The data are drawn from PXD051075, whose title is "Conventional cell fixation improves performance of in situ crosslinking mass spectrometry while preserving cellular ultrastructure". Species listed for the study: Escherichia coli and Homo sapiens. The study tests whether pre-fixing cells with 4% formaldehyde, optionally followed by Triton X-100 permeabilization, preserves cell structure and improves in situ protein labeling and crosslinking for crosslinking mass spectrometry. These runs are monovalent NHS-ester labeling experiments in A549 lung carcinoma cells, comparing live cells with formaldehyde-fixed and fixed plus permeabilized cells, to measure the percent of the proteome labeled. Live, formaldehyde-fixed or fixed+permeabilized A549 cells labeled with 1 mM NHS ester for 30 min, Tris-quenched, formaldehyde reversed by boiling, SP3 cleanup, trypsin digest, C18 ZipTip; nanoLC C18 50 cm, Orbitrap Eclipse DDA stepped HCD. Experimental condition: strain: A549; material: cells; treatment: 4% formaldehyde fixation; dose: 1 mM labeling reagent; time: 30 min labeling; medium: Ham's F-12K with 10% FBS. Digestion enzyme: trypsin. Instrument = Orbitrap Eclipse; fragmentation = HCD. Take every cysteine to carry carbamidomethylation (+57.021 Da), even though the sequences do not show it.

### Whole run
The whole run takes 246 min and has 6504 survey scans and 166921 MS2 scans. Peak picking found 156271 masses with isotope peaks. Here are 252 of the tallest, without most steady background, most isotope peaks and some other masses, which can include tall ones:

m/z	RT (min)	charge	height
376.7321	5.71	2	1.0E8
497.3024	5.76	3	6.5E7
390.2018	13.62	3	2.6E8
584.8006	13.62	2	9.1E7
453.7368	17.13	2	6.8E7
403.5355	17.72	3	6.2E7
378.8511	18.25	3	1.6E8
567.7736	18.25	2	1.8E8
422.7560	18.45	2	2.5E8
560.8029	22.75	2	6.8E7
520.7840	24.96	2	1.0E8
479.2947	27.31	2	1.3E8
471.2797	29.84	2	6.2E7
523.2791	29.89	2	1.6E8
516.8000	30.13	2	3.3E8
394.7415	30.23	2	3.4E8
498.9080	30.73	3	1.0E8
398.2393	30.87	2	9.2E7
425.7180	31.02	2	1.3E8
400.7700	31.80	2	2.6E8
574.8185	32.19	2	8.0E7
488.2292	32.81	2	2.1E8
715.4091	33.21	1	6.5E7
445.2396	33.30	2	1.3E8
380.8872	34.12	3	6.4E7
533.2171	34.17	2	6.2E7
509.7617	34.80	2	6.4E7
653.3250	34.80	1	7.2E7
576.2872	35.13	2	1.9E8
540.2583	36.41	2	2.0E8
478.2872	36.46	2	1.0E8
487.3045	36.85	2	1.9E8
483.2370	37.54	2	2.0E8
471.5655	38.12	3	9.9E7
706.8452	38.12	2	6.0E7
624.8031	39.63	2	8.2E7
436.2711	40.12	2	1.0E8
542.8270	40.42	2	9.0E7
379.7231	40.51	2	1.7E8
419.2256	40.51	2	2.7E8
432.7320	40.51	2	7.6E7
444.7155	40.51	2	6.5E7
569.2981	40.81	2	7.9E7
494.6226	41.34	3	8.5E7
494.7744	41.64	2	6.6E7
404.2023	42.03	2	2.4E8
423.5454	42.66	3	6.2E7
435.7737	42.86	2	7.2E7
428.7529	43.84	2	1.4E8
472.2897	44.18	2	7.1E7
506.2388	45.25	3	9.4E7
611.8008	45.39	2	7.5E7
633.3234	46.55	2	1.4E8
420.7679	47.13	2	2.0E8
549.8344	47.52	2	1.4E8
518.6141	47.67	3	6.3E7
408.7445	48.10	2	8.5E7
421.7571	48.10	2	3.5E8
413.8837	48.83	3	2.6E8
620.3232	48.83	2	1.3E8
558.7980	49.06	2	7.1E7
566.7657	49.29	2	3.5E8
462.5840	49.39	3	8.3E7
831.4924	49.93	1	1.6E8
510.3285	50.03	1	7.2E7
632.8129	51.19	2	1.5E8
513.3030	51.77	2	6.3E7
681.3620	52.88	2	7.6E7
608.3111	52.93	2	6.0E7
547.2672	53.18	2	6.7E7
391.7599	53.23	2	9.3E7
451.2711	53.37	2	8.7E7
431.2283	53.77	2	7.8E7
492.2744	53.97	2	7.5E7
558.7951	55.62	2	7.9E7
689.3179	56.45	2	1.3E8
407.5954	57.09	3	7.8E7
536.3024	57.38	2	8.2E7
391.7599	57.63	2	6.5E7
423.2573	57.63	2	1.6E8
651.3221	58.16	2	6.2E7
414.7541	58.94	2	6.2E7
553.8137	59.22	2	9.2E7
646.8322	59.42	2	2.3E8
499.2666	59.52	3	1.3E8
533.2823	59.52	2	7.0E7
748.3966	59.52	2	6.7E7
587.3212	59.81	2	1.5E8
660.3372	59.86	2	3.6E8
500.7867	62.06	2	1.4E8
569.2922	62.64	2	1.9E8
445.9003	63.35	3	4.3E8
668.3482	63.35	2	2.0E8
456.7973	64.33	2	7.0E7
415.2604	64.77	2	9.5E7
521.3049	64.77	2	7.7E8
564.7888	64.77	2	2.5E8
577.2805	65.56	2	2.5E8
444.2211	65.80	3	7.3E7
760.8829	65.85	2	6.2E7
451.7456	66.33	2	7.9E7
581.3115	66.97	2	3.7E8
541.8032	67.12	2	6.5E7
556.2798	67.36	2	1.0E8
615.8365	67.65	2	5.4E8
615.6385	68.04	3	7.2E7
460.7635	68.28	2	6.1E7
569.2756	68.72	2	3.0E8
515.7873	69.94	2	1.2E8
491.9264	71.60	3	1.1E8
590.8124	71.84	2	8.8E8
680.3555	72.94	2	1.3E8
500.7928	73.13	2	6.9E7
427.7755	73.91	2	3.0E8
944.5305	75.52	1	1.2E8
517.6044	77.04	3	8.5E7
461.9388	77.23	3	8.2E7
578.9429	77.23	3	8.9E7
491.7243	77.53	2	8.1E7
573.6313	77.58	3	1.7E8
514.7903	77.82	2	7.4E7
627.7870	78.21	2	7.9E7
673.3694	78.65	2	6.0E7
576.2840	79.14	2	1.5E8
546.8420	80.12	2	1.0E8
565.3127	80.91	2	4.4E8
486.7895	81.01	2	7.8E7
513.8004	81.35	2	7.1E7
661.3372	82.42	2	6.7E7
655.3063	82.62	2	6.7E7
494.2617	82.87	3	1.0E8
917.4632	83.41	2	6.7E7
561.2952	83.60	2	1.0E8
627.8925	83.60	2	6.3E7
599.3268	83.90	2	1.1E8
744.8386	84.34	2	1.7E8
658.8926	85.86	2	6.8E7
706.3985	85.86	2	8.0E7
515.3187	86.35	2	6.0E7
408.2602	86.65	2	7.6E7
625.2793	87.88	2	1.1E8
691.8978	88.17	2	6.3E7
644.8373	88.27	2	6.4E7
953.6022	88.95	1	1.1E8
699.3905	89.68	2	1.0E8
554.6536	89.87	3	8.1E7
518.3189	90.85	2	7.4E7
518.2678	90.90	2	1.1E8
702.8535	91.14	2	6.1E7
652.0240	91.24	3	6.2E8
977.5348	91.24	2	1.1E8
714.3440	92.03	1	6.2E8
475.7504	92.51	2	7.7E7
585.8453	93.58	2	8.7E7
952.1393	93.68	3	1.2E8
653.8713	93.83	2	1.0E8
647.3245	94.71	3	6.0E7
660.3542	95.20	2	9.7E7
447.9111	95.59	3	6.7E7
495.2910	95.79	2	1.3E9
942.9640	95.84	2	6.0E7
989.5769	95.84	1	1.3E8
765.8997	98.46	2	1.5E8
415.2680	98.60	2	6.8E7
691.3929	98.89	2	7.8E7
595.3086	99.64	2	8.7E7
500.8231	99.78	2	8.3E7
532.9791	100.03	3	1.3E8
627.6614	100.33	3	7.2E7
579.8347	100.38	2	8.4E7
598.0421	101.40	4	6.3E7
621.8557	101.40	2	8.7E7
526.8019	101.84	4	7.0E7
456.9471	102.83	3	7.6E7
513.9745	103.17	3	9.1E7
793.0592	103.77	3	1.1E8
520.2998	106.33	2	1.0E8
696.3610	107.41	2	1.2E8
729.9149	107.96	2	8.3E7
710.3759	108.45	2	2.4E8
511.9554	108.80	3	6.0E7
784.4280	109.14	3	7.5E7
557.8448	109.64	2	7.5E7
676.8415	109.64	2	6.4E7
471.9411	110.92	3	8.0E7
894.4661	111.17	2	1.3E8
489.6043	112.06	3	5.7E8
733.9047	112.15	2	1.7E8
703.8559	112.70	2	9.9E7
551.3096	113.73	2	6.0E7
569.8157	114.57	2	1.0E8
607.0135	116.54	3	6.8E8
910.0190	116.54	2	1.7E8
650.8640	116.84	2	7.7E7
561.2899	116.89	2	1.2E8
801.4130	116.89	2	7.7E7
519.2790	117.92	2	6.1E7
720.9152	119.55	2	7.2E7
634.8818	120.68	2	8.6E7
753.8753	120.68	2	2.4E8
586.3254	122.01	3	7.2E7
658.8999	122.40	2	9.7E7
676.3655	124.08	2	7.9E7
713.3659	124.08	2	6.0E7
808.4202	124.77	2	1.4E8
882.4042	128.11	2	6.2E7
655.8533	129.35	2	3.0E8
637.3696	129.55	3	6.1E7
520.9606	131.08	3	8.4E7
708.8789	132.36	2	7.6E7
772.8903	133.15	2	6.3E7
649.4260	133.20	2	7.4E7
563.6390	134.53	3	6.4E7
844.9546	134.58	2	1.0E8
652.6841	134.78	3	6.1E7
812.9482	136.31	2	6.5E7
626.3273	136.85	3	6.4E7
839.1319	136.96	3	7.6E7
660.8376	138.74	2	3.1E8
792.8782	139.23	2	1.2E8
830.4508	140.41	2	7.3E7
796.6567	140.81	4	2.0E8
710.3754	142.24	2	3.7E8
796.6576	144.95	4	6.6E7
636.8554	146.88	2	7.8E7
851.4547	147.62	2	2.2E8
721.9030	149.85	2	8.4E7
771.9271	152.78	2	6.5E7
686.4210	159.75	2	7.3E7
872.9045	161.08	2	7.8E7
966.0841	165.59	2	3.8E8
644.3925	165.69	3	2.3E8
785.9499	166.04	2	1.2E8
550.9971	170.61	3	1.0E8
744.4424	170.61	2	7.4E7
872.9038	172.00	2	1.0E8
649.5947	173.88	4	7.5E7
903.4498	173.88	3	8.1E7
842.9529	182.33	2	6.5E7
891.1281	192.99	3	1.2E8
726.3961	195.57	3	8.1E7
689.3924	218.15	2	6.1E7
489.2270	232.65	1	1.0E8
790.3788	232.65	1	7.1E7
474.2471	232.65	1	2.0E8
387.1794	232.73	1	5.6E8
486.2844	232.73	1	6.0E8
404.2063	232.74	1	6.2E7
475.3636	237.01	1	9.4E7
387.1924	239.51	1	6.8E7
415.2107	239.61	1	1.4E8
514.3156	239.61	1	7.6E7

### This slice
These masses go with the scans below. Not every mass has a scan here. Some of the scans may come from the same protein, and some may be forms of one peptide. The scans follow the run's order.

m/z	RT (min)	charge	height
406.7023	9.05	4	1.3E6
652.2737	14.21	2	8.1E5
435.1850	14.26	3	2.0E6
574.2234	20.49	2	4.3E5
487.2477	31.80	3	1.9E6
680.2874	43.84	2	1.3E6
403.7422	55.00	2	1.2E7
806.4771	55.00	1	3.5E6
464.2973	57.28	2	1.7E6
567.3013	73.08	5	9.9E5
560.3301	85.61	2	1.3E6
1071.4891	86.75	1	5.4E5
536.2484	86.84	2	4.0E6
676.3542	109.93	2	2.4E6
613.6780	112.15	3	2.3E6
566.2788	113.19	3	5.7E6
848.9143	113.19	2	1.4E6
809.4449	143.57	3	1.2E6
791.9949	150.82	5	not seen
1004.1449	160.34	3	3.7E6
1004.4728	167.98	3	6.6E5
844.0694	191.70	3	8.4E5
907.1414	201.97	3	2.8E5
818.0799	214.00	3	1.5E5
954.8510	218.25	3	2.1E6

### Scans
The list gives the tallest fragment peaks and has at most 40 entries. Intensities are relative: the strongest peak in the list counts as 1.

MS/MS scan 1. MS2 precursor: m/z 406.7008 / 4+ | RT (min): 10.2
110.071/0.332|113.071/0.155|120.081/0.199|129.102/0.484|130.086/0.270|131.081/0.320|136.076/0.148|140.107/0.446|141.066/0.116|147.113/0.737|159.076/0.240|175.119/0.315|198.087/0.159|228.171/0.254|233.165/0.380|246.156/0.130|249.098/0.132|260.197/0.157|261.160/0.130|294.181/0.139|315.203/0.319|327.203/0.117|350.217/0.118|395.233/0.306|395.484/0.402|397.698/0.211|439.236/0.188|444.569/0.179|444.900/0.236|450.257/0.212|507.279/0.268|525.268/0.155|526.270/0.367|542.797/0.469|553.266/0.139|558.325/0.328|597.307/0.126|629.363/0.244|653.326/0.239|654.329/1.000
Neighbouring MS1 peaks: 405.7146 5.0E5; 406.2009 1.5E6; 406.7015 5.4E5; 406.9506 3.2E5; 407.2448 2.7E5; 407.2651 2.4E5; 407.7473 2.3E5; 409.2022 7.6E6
Putative peptide: NCQHANAERPTVAR
Estimated confidence: probable
Protein: U3 small nucleolar RNA-associated protein 18 homolog (UTP18, Q9Y5J1)
Matched peaks:
y1 175.119
y2 246.156
y6(2+) 350.217
y8(2+) 450.257
y9(2+) 507.279
y10(2+) 542.797
H immonium 110.071

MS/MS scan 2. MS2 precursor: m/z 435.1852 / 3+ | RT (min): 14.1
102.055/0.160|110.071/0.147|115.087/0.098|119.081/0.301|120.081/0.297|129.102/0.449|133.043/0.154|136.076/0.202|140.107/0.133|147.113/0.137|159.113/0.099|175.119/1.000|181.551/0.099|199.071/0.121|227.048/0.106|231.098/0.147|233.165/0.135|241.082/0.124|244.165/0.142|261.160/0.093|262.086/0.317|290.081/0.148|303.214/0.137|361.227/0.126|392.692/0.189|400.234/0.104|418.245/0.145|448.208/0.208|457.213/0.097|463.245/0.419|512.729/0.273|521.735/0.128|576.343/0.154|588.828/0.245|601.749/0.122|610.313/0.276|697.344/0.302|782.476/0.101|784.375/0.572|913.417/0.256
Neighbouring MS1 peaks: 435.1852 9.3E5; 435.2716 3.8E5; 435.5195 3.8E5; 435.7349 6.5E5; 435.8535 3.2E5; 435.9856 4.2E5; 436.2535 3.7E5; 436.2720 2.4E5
Putative peptide: TCEESSFCKR
Estimated confidence: secure
Protein: Neutral alpha-glucosidase AB (GANAB, Q14697)
Matched peaks:
y1 175.119
y2 303.214
y3 463.245
y4 610.313
y5 697.344
y6 784.375
y6(2+) 392.692
y7 913.417
y7(2+) 457.213
y8(2+) 521.735
y9(2+) 601.749
b2 262.086
y7-18(2+) 448.208
y8-18(2+) 512.729
internal CE 290.081
E immonium 102.055
F immonium 120.081
C(cam) immonium 133.043

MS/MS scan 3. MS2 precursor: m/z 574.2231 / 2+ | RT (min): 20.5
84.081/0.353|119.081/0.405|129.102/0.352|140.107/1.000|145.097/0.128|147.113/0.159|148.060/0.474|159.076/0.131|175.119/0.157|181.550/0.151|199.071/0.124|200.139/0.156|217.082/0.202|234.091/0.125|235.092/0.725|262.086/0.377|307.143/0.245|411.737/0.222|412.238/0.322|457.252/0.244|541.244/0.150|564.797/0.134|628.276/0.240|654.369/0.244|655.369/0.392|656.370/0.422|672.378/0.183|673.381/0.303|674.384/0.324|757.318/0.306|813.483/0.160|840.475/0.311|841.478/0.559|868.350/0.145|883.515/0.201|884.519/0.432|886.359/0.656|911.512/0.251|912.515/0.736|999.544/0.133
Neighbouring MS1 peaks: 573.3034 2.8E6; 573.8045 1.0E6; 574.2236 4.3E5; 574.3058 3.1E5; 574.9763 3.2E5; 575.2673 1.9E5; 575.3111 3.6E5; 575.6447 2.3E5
Relative to scan 2, this peptide measures about 156.10 Da lighter. Shared peaks include scan 2's b2. Moved by the same mass: scan 2's y2 to 147.113 (y1 here), y3 to 307.143 (y2 here), y5 to 541.244 (y4 here), y6 to 628.276 (y5 here), y7 to 757.318 (y6 here).
Putative peptide: TCEESSFCK
Estimated confidence: secure
Protein: Neutral alpha-glucosidase AB (GANAB, Q14697)
Matched peaks:
y1 147.113
y2 307.143
y4 541.244
y5 628.276
y6 757.318
y7 886.359
b2 262.086
y1-18 129.102
y7-18 868.350
a2 234.091
K-17 immonium 84.081

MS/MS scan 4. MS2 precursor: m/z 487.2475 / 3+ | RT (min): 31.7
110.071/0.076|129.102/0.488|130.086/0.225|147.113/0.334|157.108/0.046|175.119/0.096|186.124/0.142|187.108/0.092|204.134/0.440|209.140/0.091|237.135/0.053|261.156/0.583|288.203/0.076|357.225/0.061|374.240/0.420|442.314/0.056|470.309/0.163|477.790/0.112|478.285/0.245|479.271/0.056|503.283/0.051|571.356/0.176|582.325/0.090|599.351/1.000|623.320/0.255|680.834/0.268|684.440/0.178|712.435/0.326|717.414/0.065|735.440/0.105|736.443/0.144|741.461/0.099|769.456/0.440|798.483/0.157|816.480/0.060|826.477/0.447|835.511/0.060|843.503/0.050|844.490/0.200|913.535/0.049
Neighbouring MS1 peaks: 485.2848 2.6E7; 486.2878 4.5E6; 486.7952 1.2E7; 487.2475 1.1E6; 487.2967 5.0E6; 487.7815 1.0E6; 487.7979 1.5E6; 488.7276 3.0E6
Putative peptide: VDSGYRVHEELR
Estimated confidence: probable
Protein: Neutral alpha-glucosidase AB (GANAB, Q14697)
Matched peaks:
y1 175.119
y2 288.203
y10(2+) 623.320
y11(2+) 680.834
y1-18 157.108
a2 187.108
H immonium 110.071

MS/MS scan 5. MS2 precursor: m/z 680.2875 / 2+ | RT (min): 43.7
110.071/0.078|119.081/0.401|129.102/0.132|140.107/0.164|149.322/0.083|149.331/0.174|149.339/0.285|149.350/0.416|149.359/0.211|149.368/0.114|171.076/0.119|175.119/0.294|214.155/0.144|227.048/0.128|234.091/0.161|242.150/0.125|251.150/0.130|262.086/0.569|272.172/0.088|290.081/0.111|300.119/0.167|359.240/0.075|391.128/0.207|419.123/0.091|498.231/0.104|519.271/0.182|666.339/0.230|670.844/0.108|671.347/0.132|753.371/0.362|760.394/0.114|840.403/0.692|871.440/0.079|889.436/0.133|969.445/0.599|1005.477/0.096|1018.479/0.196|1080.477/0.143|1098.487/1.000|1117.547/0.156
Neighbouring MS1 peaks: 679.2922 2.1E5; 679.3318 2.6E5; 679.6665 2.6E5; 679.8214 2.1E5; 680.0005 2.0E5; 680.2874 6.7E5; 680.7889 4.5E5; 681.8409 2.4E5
Relative to scan 2, this peptide measures about 56.03 Da heavier. Recurring here: scan 2's b2 and y1. Moved by the same mass: that scan's y2 to 359.240, y3 to 519.271, y4 to 666.339, y5 to 753.371, y6 to 840.403.
Putative peptide: TCEESSFCK[Propionyl]R
Estimated confidence: probable
Protein: Neutral alpha-glucosidase AB (GANAB, Q14697)
Matched peaks:
y1 175.119
y2 359.240
y3 519.271
y4 666.339
y5 753.371
y6 840.403
y7 969.445
y8 1098.487
b2 262.086
b3 391.128
y8-18 1080.477
a2 234.091
internal CE 290.081
internal CEE 419.123

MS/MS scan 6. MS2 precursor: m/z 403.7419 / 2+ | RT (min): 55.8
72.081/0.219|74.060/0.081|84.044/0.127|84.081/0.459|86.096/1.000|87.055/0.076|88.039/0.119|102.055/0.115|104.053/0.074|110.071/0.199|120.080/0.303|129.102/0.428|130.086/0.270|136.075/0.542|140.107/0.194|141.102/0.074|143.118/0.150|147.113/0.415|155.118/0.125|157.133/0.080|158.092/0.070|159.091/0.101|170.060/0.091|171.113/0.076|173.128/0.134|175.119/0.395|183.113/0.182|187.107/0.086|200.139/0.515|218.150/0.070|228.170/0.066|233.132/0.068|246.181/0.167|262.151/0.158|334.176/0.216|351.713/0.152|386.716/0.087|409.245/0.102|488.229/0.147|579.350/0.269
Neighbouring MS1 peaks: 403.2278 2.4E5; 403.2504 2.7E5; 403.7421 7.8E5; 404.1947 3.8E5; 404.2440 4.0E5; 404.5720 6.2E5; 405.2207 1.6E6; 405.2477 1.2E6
Putative peptide: NLGLYVK
Estimated confidence: secure
Protein: Neutral alpha-glucosidase AB (GANAB, Q14697)
Matched peaks:
y1 147.113
y2 246.181
y3 409.245
y5 579.350
y1-18 129.102
y1-17 130.086
y2-18 228.170
a1 87.055
a2 200.139
internal LG-28 143.118
internal LG 171.113
internal GLY 334.176
V immonium 72.081
K-17 immonium 84.081
L/I immonium 86.096
Y immonium 136.075

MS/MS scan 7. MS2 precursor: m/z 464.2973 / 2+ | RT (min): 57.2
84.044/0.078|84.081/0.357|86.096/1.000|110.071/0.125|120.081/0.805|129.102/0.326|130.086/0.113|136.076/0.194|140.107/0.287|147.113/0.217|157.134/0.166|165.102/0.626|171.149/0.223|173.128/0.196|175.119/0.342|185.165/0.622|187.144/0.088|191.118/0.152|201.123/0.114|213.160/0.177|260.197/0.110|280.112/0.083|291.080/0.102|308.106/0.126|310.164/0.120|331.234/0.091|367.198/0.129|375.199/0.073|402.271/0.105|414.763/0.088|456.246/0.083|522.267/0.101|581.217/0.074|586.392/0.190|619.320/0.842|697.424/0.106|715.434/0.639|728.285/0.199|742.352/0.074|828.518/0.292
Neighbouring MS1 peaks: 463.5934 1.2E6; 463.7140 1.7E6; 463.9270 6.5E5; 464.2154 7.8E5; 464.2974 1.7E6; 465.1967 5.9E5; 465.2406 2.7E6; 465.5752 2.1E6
Putative peptide: VLEK[Propionyl]AALK
Estimated confidence: probable
Protein: Saccharopine dehydrogenase-like oxidoreductase (SCCPDH, Q8NBX0)
Matched peaks:
y1 147.113
y2 260.197
y3 331.234
y4 402.271
y5 586.392
y6 715.434
y7 828.518
y7(2+) 414.763
b2 213.160
y1-18 129.102
y1-17 130.086
y6-18 697.424
a2 185.165
internal EK[Propionyl]AA 456.246
E-18 immonium 84.044
K-17 immonium 84.081
L/I immonium 86.096

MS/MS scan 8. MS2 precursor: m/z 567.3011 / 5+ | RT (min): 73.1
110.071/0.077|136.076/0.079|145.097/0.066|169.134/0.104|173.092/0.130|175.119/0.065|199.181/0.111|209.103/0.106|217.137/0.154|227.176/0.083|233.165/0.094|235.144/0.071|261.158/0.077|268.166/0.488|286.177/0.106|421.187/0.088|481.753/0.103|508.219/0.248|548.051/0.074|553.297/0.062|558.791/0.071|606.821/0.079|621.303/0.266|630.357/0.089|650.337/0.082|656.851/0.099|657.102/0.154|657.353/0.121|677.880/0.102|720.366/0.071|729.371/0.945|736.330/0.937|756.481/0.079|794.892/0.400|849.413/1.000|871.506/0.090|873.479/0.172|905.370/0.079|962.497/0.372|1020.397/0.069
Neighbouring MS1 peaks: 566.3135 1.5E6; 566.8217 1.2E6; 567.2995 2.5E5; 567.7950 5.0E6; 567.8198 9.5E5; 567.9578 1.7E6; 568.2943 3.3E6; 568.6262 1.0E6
Putative peptide: AHAHLDTGRREPWLLPSQHNDIIR
Estimated confidence: uncertain
Protein: Neutral alpha-glucosidase AB (GANAB, Q14697), if the peptide is right
Matched peaks:
y1 175.119
y5 630.357
b2 209.103
H immonium 110.071
Likely also present: ATILDLSCNK (2+, m/z 567.79): b2 173.092, y2 261.158, b3 286.177, y3 421.187, y4 508.219, y5 621.303, y6 736.330, y7 849.413, y8 962.497

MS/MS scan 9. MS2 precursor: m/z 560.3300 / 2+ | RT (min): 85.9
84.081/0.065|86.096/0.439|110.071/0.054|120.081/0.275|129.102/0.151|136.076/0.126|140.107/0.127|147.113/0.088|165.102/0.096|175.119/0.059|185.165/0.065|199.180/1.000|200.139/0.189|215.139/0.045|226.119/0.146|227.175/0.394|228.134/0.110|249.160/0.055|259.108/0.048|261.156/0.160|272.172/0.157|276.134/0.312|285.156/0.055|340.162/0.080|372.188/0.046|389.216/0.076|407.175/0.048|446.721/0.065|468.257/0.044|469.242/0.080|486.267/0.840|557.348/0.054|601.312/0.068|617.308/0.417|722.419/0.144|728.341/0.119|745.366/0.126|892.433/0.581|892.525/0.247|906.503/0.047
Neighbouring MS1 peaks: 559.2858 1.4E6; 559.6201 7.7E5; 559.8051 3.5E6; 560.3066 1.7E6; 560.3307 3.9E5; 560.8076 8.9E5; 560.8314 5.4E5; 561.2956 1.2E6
Putative peptide: NLGLYVK[Propionyl]TR
Estimated confidence: uncertain
Protein: Neutral alpha-glucosidase AB (GANAB, Q14697), if the peptide is right
Matched peaks:
y1 175.119
y5 722.419
y7 892.525
b2 228.134
b3 285.156
a2 200.139
L/I immonium 86.096
Y immonium 136.076

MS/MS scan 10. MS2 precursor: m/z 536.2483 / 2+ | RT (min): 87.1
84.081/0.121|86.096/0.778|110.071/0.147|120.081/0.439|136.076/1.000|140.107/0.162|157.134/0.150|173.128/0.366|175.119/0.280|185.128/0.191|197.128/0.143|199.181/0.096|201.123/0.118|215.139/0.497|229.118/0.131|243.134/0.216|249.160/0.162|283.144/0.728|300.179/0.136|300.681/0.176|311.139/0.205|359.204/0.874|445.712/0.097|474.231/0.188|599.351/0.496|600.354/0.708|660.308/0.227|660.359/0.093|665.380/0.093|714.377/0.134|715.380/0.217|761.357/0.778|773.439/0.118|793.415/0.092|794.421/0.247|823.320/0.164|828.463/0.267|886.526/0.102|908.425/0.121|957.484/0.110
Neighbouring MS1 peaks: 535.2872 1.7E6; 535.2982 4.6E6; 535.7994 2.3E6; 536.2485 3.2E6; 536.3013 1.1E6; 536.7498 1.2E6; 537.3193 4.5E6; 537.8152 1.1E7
Putative peptide: YFTWDPSR
Estimated confidence: secure
Protein: Neutral alpha-glucosidase AB (GANAB, Q14697)
Matched peaks:
y1 175.119
y3 359.204
y4 474.231
y5 660.308
y6 761.357
y7 908.425
b2 311.139
y7-18(2+) 445.712
a2 283.144
F immonium 120.081
Y immonium 136.076

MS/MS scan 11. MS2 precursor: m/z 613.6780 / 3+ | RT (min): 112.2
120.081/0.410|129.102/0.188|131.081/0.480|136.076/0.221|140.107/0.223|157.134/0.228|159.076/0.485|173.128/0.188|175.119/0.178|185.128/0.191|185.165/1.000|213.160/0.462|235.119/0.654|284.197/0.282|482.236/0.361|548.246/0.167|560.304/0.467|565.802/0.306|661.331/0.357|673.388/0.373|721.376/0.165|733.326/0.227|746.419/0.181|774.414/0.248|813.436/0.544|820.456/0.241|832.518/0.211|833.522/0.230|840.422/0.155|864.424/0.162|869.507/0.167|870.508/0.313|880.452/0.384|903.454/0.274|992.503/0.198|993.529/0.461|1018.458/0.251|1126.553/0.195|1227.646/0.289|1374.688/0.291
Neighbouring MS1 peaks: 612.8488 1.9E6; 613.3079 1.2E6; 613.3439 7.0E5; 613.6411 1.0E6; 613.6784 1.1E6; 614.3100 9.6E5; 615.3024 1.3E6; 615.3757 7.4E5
Putative peptide: LVAIVDPHIK[Propionyl]VDSGYR with an M+1 precursor
Estimated confidence: probable
Protein: Neutral alpha-glucosidase AB (GANAB, Q14697)
Matched peaks:
y1 175.119
y4 482.236
y7 880.452
y8 993.529
y9(2+) 565.802
y10 1227.646
y12(2+) 721.376
y14(2+) 813.436
b2 213.160
b3 284.197
a2 185.165
internal PHIK[Propionyl]VD 746.419
Y immonium 136.076

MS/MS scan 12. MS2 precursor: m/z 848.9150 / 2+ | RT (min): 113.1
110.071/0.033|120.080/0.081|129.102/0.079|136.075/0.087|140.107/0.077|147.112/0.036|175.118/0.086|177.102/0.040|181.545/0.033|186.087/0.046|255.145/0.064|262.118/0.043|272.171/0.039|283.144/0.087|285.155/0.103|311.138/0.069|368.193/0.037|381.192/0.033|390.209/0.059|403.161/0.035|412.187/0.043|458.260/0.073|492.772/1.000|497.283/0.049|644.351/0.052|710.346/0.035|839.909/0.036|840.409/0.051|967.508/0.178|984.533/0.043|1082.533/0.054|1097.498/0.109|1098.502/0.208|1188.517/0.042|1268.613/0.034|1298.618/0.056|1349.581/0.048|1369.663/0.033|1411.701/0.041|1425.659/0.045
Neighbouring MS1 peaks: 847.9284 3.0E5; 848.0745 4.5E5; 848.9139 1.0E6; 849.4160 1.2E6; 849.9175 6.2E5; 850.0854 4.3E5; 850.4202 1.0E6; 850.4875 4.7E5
Compared with scan 10, this peptide measures about 625.33 Da heavier. Recurring here: scan 10's b2 and y1. Shifted by that mass: that scan's y3 to 984.533 (y8 here).
Putative peptide: YFTWDPSRFPQPR
Estimated confidence: secure
Protein: Neutral alpha-glucosidase AB (GANAB, Q14697)
Matched peaks:
y1 175.118
y2 272.171
y4 497.283
y5 644.351
y8 984.533
y8(2+) 492.772
b2 311.138
b3 412.187
b11 1425.659
y2-17 255.145
y8-17 967.508
y9-17 1082.533
y10-17 1268.613
y11-17 1369.663
a2 283.144
precursor-18(2+) 839.909
precursor-17(2+) 840.409
internal TWD 403.161
F immonium 120.080
Y immonium 136.075

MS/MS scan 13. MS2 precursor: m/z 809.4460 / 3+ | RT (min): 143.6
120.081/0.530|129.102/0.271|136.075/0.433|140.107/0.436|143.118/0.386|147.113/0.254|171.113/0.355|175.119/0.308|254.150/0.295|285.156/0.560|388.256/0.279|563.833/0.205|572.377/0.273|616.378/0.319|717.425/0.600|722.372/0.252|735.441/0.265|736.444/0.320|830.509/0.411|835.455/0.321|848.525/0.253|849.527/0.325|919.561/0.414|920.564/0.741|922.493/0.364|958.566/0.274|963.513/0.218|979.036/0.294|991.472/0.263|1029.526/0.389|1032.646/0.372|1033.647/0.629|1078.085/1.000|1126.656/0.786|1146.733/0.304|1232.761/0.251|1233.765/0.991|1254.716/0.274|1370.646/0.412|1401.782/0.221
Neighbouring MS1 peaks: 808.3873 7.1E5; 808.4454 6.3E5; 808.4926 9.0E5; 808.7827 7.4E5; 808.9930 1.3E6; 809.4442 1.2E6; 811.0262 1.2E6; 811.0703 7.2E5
Putative peptide: ASLPTLGFTHFQPAQLTTVGK[Propionyl]R
Estimated confidence: favoured
Protein: Adenylosuccinate lyase (ADSL, P30566), if the peptide is right
Matched peaks:
y1 175.119
y5 616.378
y6 717.425
y7 830.509
y8 958.566
y10 1126.656
y10(2+) 563.833
y11 1254.716
y12 1401.782
y16(2+) 922.493
y17(2+) 979.036
y19(2+) 1078.085
b3-18 254.150
F immonium 120.081

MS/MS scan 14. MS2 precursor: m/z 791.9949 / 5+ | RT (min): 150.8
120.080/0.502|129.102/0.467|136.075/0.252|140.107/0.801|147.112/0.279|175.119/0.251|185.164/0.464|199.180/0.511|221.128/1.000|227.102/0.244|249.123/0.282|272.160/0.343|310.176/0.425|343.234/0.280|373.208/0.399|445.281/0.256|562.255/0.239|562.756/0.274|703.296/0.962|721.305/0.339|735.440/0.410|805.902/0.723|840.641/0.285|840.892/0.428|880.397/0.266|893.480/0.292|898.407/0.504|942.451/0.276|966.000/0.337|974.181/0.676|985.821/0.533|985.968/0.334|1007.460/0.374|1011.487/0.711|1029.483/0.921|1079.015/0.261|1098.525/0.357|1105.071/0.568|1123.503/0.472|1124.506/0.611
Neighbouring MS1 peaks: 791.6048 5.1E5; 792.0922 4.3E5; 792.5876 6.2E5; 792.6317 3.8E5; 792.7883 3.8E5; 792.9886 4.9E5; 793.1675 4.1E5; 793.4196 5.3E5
Putative peptide: QEFLLRRFSFSGN[Deamidated]TLVSSSADPEGHFETPIWIER with an M+2 precursor
Estimated confidence: uncertain
Also possible: Q[Deamidated]EFLLRRFSFSGNTLVSSSADPEGHFETPIWIER with an M+2 precursor - outside chance
Protein: Neutral alpha-glucosidase AB (GANAB, Q14697), if the peptide is right
Matched peaks, taking the likeliest candidate:
y1 175.119
y13(2+) 805.902
y16(2+) 942.451
y17(2+) 985.968
y18(2+) 1029.483
y19(2+) 1079.015
F immonium 120.080

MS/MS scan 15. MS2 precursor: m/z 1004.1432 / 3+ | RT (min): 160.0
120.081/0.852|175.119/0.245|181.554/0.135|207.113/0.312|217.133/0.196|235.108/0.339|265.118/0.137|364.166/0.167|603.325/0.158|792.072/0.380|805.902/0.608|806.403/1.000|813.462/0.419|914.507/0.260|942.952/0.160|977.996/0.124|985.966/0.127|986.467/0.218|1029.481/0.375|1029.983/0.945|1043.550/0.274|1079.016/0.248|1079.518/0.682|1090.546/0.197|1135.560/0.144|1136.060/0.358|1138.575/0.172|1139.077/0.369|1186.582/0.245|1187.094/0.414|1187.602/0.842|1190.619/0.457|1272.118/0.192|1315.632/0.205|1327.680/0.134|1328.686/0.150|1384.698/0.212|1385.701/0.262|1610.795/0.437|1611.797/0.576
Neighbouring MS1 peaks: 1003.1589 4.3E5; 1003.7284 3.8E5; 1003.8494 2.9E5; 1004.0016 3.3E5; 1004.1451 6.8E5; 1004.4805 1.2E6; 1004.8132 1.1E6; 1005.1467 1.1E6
Putative peptide: FSFSGNTLVSSSADPEGHFETPIWIER
Estimated confidence: secure
Protein: Neutral alpha-glucosidase AB (GANAB, Q14697)
Matched peaks:
y1 175.119
y4 603.325
y6 813.462
y7 914.507
y8 1043.550
y9 1190.619
y10 1327.680
y11 1384.698
y13 1610.795
y13(2+) 805.902
y17(2+) 985.966
y18(2+) 1029.481
y19(2+) 1079.016
y20(2+) 1135.560
b2 235.108
b3-18 364.166
a2 207.113
F immonium 120.081
y13(2+)+i 806.403
y17(2+)+i 986.467
y20(2+)+i 1136.060
y10+i 1328.686
y11+i 1385.701
y13+i 1611.797

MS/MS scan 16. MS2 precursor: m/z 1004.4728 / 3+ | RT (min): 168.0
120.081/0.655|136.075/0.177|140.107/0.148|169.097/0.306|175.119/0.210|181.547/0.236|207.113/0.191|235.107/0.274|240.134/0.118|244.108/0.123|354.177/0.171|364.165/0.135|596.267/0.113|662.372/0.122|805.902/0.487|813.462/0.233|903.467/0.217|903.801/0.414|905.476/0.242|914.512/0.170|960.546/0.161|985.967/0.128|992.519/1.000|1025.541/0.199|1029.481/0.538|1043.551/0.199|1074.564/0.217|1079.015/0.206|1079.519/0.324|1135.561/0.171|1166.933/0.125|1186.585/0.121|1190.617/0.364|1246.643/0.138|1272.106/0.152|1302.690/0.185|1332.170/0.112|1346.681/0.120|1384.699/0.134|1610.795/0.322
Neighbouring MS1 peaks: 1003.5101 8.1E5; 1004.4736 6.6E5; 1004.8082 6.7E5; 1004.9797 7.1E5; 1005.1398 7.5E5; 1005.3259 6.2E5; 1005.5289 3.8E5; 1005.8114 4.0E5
Relative to scan 15, this peptide measures about 0.99 Da heavier. The peaks in common include that scan's y9, y11, y13, y13(2+), y17(2+), y18(2+), y19(2+) and y20(2+).
Putative peptide: FSFSGN[Deamidated]TLVSSSADPEGHFETPIWIER
Estimated confidence: probable
Protein: Neutral alpha-glucosidase AB (GANAB, Q14697)
Matched peaks:
y1 175.119
y6 813.462
y7 914.512
y8 1043.551
y9 1190.617
y11 1384.699
y13 1610.795
y13(2+) 805.902
y17(2+) 985.967
y18(2+) 1029.481
y19(2+) 1079.015
y20(2+) 1135.561
y23(2+) 1272.106
b2 235.107
y8-18 1025.541
b3-18 364.165
a2 207.113
a3 354.177
F immonium 120.081
y19(2+)+i 1079.519

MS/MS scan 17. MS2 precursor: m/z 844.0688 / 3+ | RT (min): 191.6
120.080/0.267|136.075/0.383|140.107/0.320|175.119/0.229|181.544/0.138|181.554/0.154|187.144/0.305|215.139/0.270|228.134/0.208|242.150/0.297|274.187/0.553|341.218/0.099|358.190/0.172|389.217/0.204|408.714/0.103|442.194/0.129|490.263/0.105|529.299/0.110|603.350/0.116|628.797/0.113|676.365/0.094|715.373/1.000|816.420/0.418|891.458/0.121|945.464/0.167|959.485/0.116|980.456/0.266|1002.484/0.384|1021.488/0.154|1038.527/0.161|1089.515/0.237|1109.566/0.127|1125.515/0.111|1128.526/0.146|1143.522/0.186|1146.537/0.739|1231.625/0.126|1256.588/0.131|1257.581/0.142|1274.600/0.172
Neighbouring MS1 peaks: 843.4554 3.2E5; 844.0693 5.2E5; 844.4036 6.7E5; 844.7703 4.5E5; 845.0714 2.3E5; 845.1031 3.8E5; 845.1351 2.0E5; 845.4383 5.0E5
Putative peptide: TLFGK[Propionyl]MMDYLQGSGETPQTDVR
Estimated confidence: probable
Protein: Neutral alpha-glucosidase AB (GANAB, Q14697)
Matched peaks:
y1 175.119
y2 274.187
y3 389.217
y4 490.263
y6 715.373
y6(2+) 358.190
y7 816.420
y7(2+) 408.714
y8 945.464
y9 1002.484
y10 1089.515
y11 1146.537
y12 1274.600
b2 215.139
b5 603.350
b8 980.456
b9 1143.522
y11-18 1128.526
y12-17 1257.581
b9-18 1125.515
a2 187.144
internal GK[Propionyl] 242.150
internal PQTD 442.194
F immonium 120.080
Y immonium 136.075

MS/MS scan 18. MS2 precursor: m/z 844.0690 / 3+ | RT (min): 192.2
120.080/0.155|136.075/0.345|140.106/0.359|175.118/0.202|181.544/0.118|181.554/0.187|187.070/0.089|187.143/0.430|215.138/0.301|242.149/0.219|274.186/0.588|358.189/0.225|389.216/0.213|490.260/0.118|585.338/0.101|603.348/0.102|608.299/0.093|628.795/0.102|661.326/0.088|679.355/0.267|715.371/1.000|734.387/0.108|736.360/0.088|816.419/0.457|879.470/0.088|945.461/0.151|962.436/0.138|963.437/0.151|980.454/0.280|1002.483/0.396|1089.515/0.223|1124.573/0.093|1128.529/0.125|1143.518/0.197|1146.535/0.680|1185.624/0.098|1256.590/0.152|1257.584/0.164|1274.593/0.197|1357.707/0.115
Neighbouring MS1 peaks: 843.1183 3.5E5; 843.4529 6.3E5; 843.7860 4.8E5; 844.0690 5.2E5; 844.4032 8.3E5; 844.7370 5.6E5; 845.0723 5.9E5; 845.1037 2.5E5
Same precursor as scan 17. Shared peaks include scan 17's y6, y6(2+), y7, y8, y9, y10, y11 and y12.
Putative peptide: TLFGK[Propionyl]MMDYLQGSGETPQTDVR
Estimated confidence: probable
Protein: Neutral alpha-glucosidase AB (GANAB, Q14697)
Matched peaks:
y1 175.118
y2 274.186
y3 389.216
y4 490.260
y6 715.371
y6(2+) 358.189
y7 816.419
y8 945.461
y9 1002.483
y10 1089.515
y11 1146.535
y12 1274.593
b2 215.138
b5 603.348
b6 734.387
b8 980.454
b9 1143.518
b10 1256.590
y11-18 1128.529
b5-18 585.338
b8-18 962.436
b8-17 963.437
a2 187.143
internal GE 187.070
internal GK[Propionyl] 242.149
F immonium 120.080
Y immonium 136.075
b10+i 1257.584

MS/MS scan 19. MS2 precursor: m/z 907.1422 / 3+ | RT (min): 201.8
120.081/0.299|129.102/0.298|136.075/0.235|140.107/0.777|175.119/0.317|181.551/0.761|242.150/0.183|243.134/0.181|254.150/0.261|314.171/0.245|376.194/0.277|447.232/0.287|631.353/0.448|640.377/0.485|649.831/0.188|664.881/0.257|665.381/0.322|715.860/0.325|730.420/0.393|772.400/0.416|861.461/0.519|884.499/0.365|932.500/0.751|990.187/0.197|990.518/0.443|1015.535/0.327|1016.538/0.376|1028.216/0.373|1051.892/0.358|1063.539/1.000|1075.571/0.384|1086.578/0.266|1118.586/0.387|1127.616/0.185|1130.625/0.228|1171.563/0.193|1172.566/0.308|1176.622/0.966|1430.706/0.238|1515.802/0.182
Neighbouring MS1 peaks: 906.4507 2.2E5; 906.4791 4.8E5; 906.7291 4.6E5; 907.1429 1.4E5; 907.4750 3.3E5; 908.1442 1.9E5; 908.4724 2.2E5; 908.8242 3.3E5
Putative peptide: IRQELPFMATENIIMAMVK[Propionyl]AGGSR
Estimated confidence: probable
Protein: Adenylosuccinate lyase (ADSL, P30566)
Matched peaks:
y1 175.119
y4 376.194
y5 447.232
y6 631.353
y7 730.420
y8 861.461
y9 932.500
y10 1063.539
y11 1176.622
b5 640.377
b7 884.499
b8 1015.535
b9 1086.578
b12 1430.706
b12(2+) 715.860
b13(2+) 772.400
b11-18(2+) 649.831
internal EL 243.134
F immonium 120.081
b8+i 1016.538

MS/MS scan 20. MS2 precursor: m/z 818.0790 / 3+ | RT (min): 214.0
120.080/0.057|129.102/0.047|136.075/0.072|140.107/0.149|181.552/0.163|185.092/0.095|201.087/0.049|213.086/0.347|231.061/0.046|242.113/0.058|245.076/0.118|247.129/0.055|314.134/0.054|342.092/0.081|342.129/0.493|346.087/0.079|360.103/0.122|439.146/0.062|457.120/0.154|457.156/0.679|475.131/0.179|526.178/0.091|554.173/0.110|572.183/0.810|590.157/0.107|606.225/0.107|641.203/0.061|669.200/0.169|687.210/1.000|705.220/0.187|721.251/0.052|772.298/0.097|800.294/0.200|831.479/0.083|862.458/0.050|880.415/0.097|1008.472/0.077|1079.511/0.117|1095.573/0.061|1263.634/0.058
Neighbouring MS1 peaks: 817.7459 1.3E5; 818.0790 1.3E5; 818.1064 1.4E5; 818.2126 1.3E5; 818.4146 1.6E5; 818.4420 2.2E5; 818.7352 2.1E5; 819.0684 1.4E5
Putative peptide: QELPFMATENIIMAMVK[Propionyl]AGGSR with an M+2 precursor
Estimated confidence: outside chance
Also possible: RPKTCEQNTQLNSIENYLNK with an M+2 precursor - outside chance
Protein: Adenylosuccinate lyase (ADSL, P30566), if the peptide is right
Matched peaks, taking the likeliest candidate:
F immonium 120.080

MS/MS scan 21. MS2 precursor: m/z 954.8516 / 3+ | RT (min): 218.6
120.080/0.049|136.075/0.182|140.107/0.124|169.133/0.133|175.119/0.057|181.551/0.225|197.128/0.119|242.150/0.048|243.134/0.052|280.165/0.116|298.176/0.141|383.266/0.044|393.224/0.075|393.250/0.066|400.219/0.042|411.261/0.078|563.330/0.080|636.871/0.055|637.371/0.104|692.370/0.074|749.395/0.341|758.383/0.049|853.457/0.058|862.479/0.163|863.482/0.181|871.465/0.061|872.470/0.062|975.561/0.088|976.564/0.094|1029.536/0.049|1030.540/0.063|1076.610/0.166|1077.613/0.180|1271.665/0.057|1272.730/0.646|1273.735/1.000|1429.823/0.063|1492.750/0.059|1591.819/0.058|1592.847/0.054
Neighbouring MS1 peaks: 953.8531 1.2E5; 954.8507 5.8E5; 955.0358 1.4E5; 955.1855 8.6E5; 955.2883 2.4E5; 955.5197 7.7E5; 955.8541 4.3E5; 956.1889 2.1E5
Putative peptide: SLAESALLEPQVRRYIIYNSRPMR
Estimated confidence: uncertain
Protein: Transmembrane protein 268 (TMEM268, Q5VZI3), if the peptide is right
Matched peaks:
y1 175.119
y4(2+) 280.165
y13(2+) 862.479
y16-18(2+) 1030.540
Y immonium 136.075

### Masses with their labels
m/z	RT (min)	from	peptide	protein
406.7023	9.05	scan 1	NCQHANAERPTVAR	UTP18
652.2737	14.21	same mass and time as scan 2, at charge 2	TCEESSFCKR	GANAB
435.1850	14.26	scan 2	TCEESSFCKR	GANAB
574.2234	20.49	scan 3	TCEESSFCK	GANAB
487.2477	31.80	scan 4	VDSGYRVHEELR	GANAB
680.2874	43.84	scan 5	TCEESSFCK[Propionyl]R	GANAB
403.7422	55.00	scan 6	NLGLYVK	GANAB
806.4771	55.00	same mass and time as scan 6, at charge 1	NLGLYVK	GANAB
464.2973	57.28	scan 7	VLEK[Propionyl]AALK	SCCPDH
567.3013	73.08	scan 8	AHAHLDTGRREPWLLPSQHNDIIR (uncertain)	GANAB, if the peptide is right
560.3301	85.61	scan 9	NLGLYVK[Propionyl]TR (only a guess)	GANAB, if the peptide is right
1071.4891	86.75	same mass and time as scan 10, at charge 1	YFTWDPSR	GANAB
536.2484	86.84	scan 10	YFTWDPSR	GANAB
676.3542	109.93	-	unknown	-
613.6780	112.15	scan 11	LVAIVDPHIK[Propionyl]VDSGYR with an M+1 precursor	GANAB
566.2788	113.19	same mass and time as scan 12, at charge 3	YFTWDPSRFPQPR	GANAB
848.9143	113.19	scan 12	YFTWDPSRFPQPR	GANAB
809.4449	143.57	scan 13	ASLPTLGFTHFQPAQLTTVGK[Propionyl]R (uncertain)	ADSL, if the peptide is right
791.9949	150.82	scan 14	QEFLLRRFSFSGN[Deamidated]TLVSSSADPEGHFETPIWIER with an M+2 precursor (only a guess)	GANAB, if the peptide is right
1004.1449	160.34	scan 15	FSFSGNTLVSSSADPEGHFETPIWIER	GANAB
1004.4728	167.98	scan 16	FSFSGN[Deamidated]TLVSSSADPEGHFETPIWIER	GANAB
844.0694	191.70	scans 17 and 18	TLFGK[Propionyl]MMDYLQGSGETPQTDVR	GANAB
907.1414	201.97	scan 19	IRQELPFMATENIIMAMVK[Propionyl]AGGSR	ADSL
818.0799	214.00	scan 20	QELPFMATENIIMAMVK[Propionyl]AGGSR with an M+2 precursor (only a guess)	ADSL, if the peptide is right
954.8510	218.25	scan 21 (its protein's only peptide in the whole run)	SLAESALLEPQVRRYIIYNSRPMR (uncertain)	TMEM268, if the peptide is right (rests on one peptide)

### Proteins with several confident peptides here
- Scans 2, 3, 4, 5, 6, 10, 11, 12, 15, 16, 17 and 18: 9 peptides of Neutral alpha-glucosidase AB (GANAB, Q14697). These scans cover residues 40-49, 333-354, 438-450, 463-491 and 865-891 of its 944 residues. Scans 8, 9 and 14 may belong here too.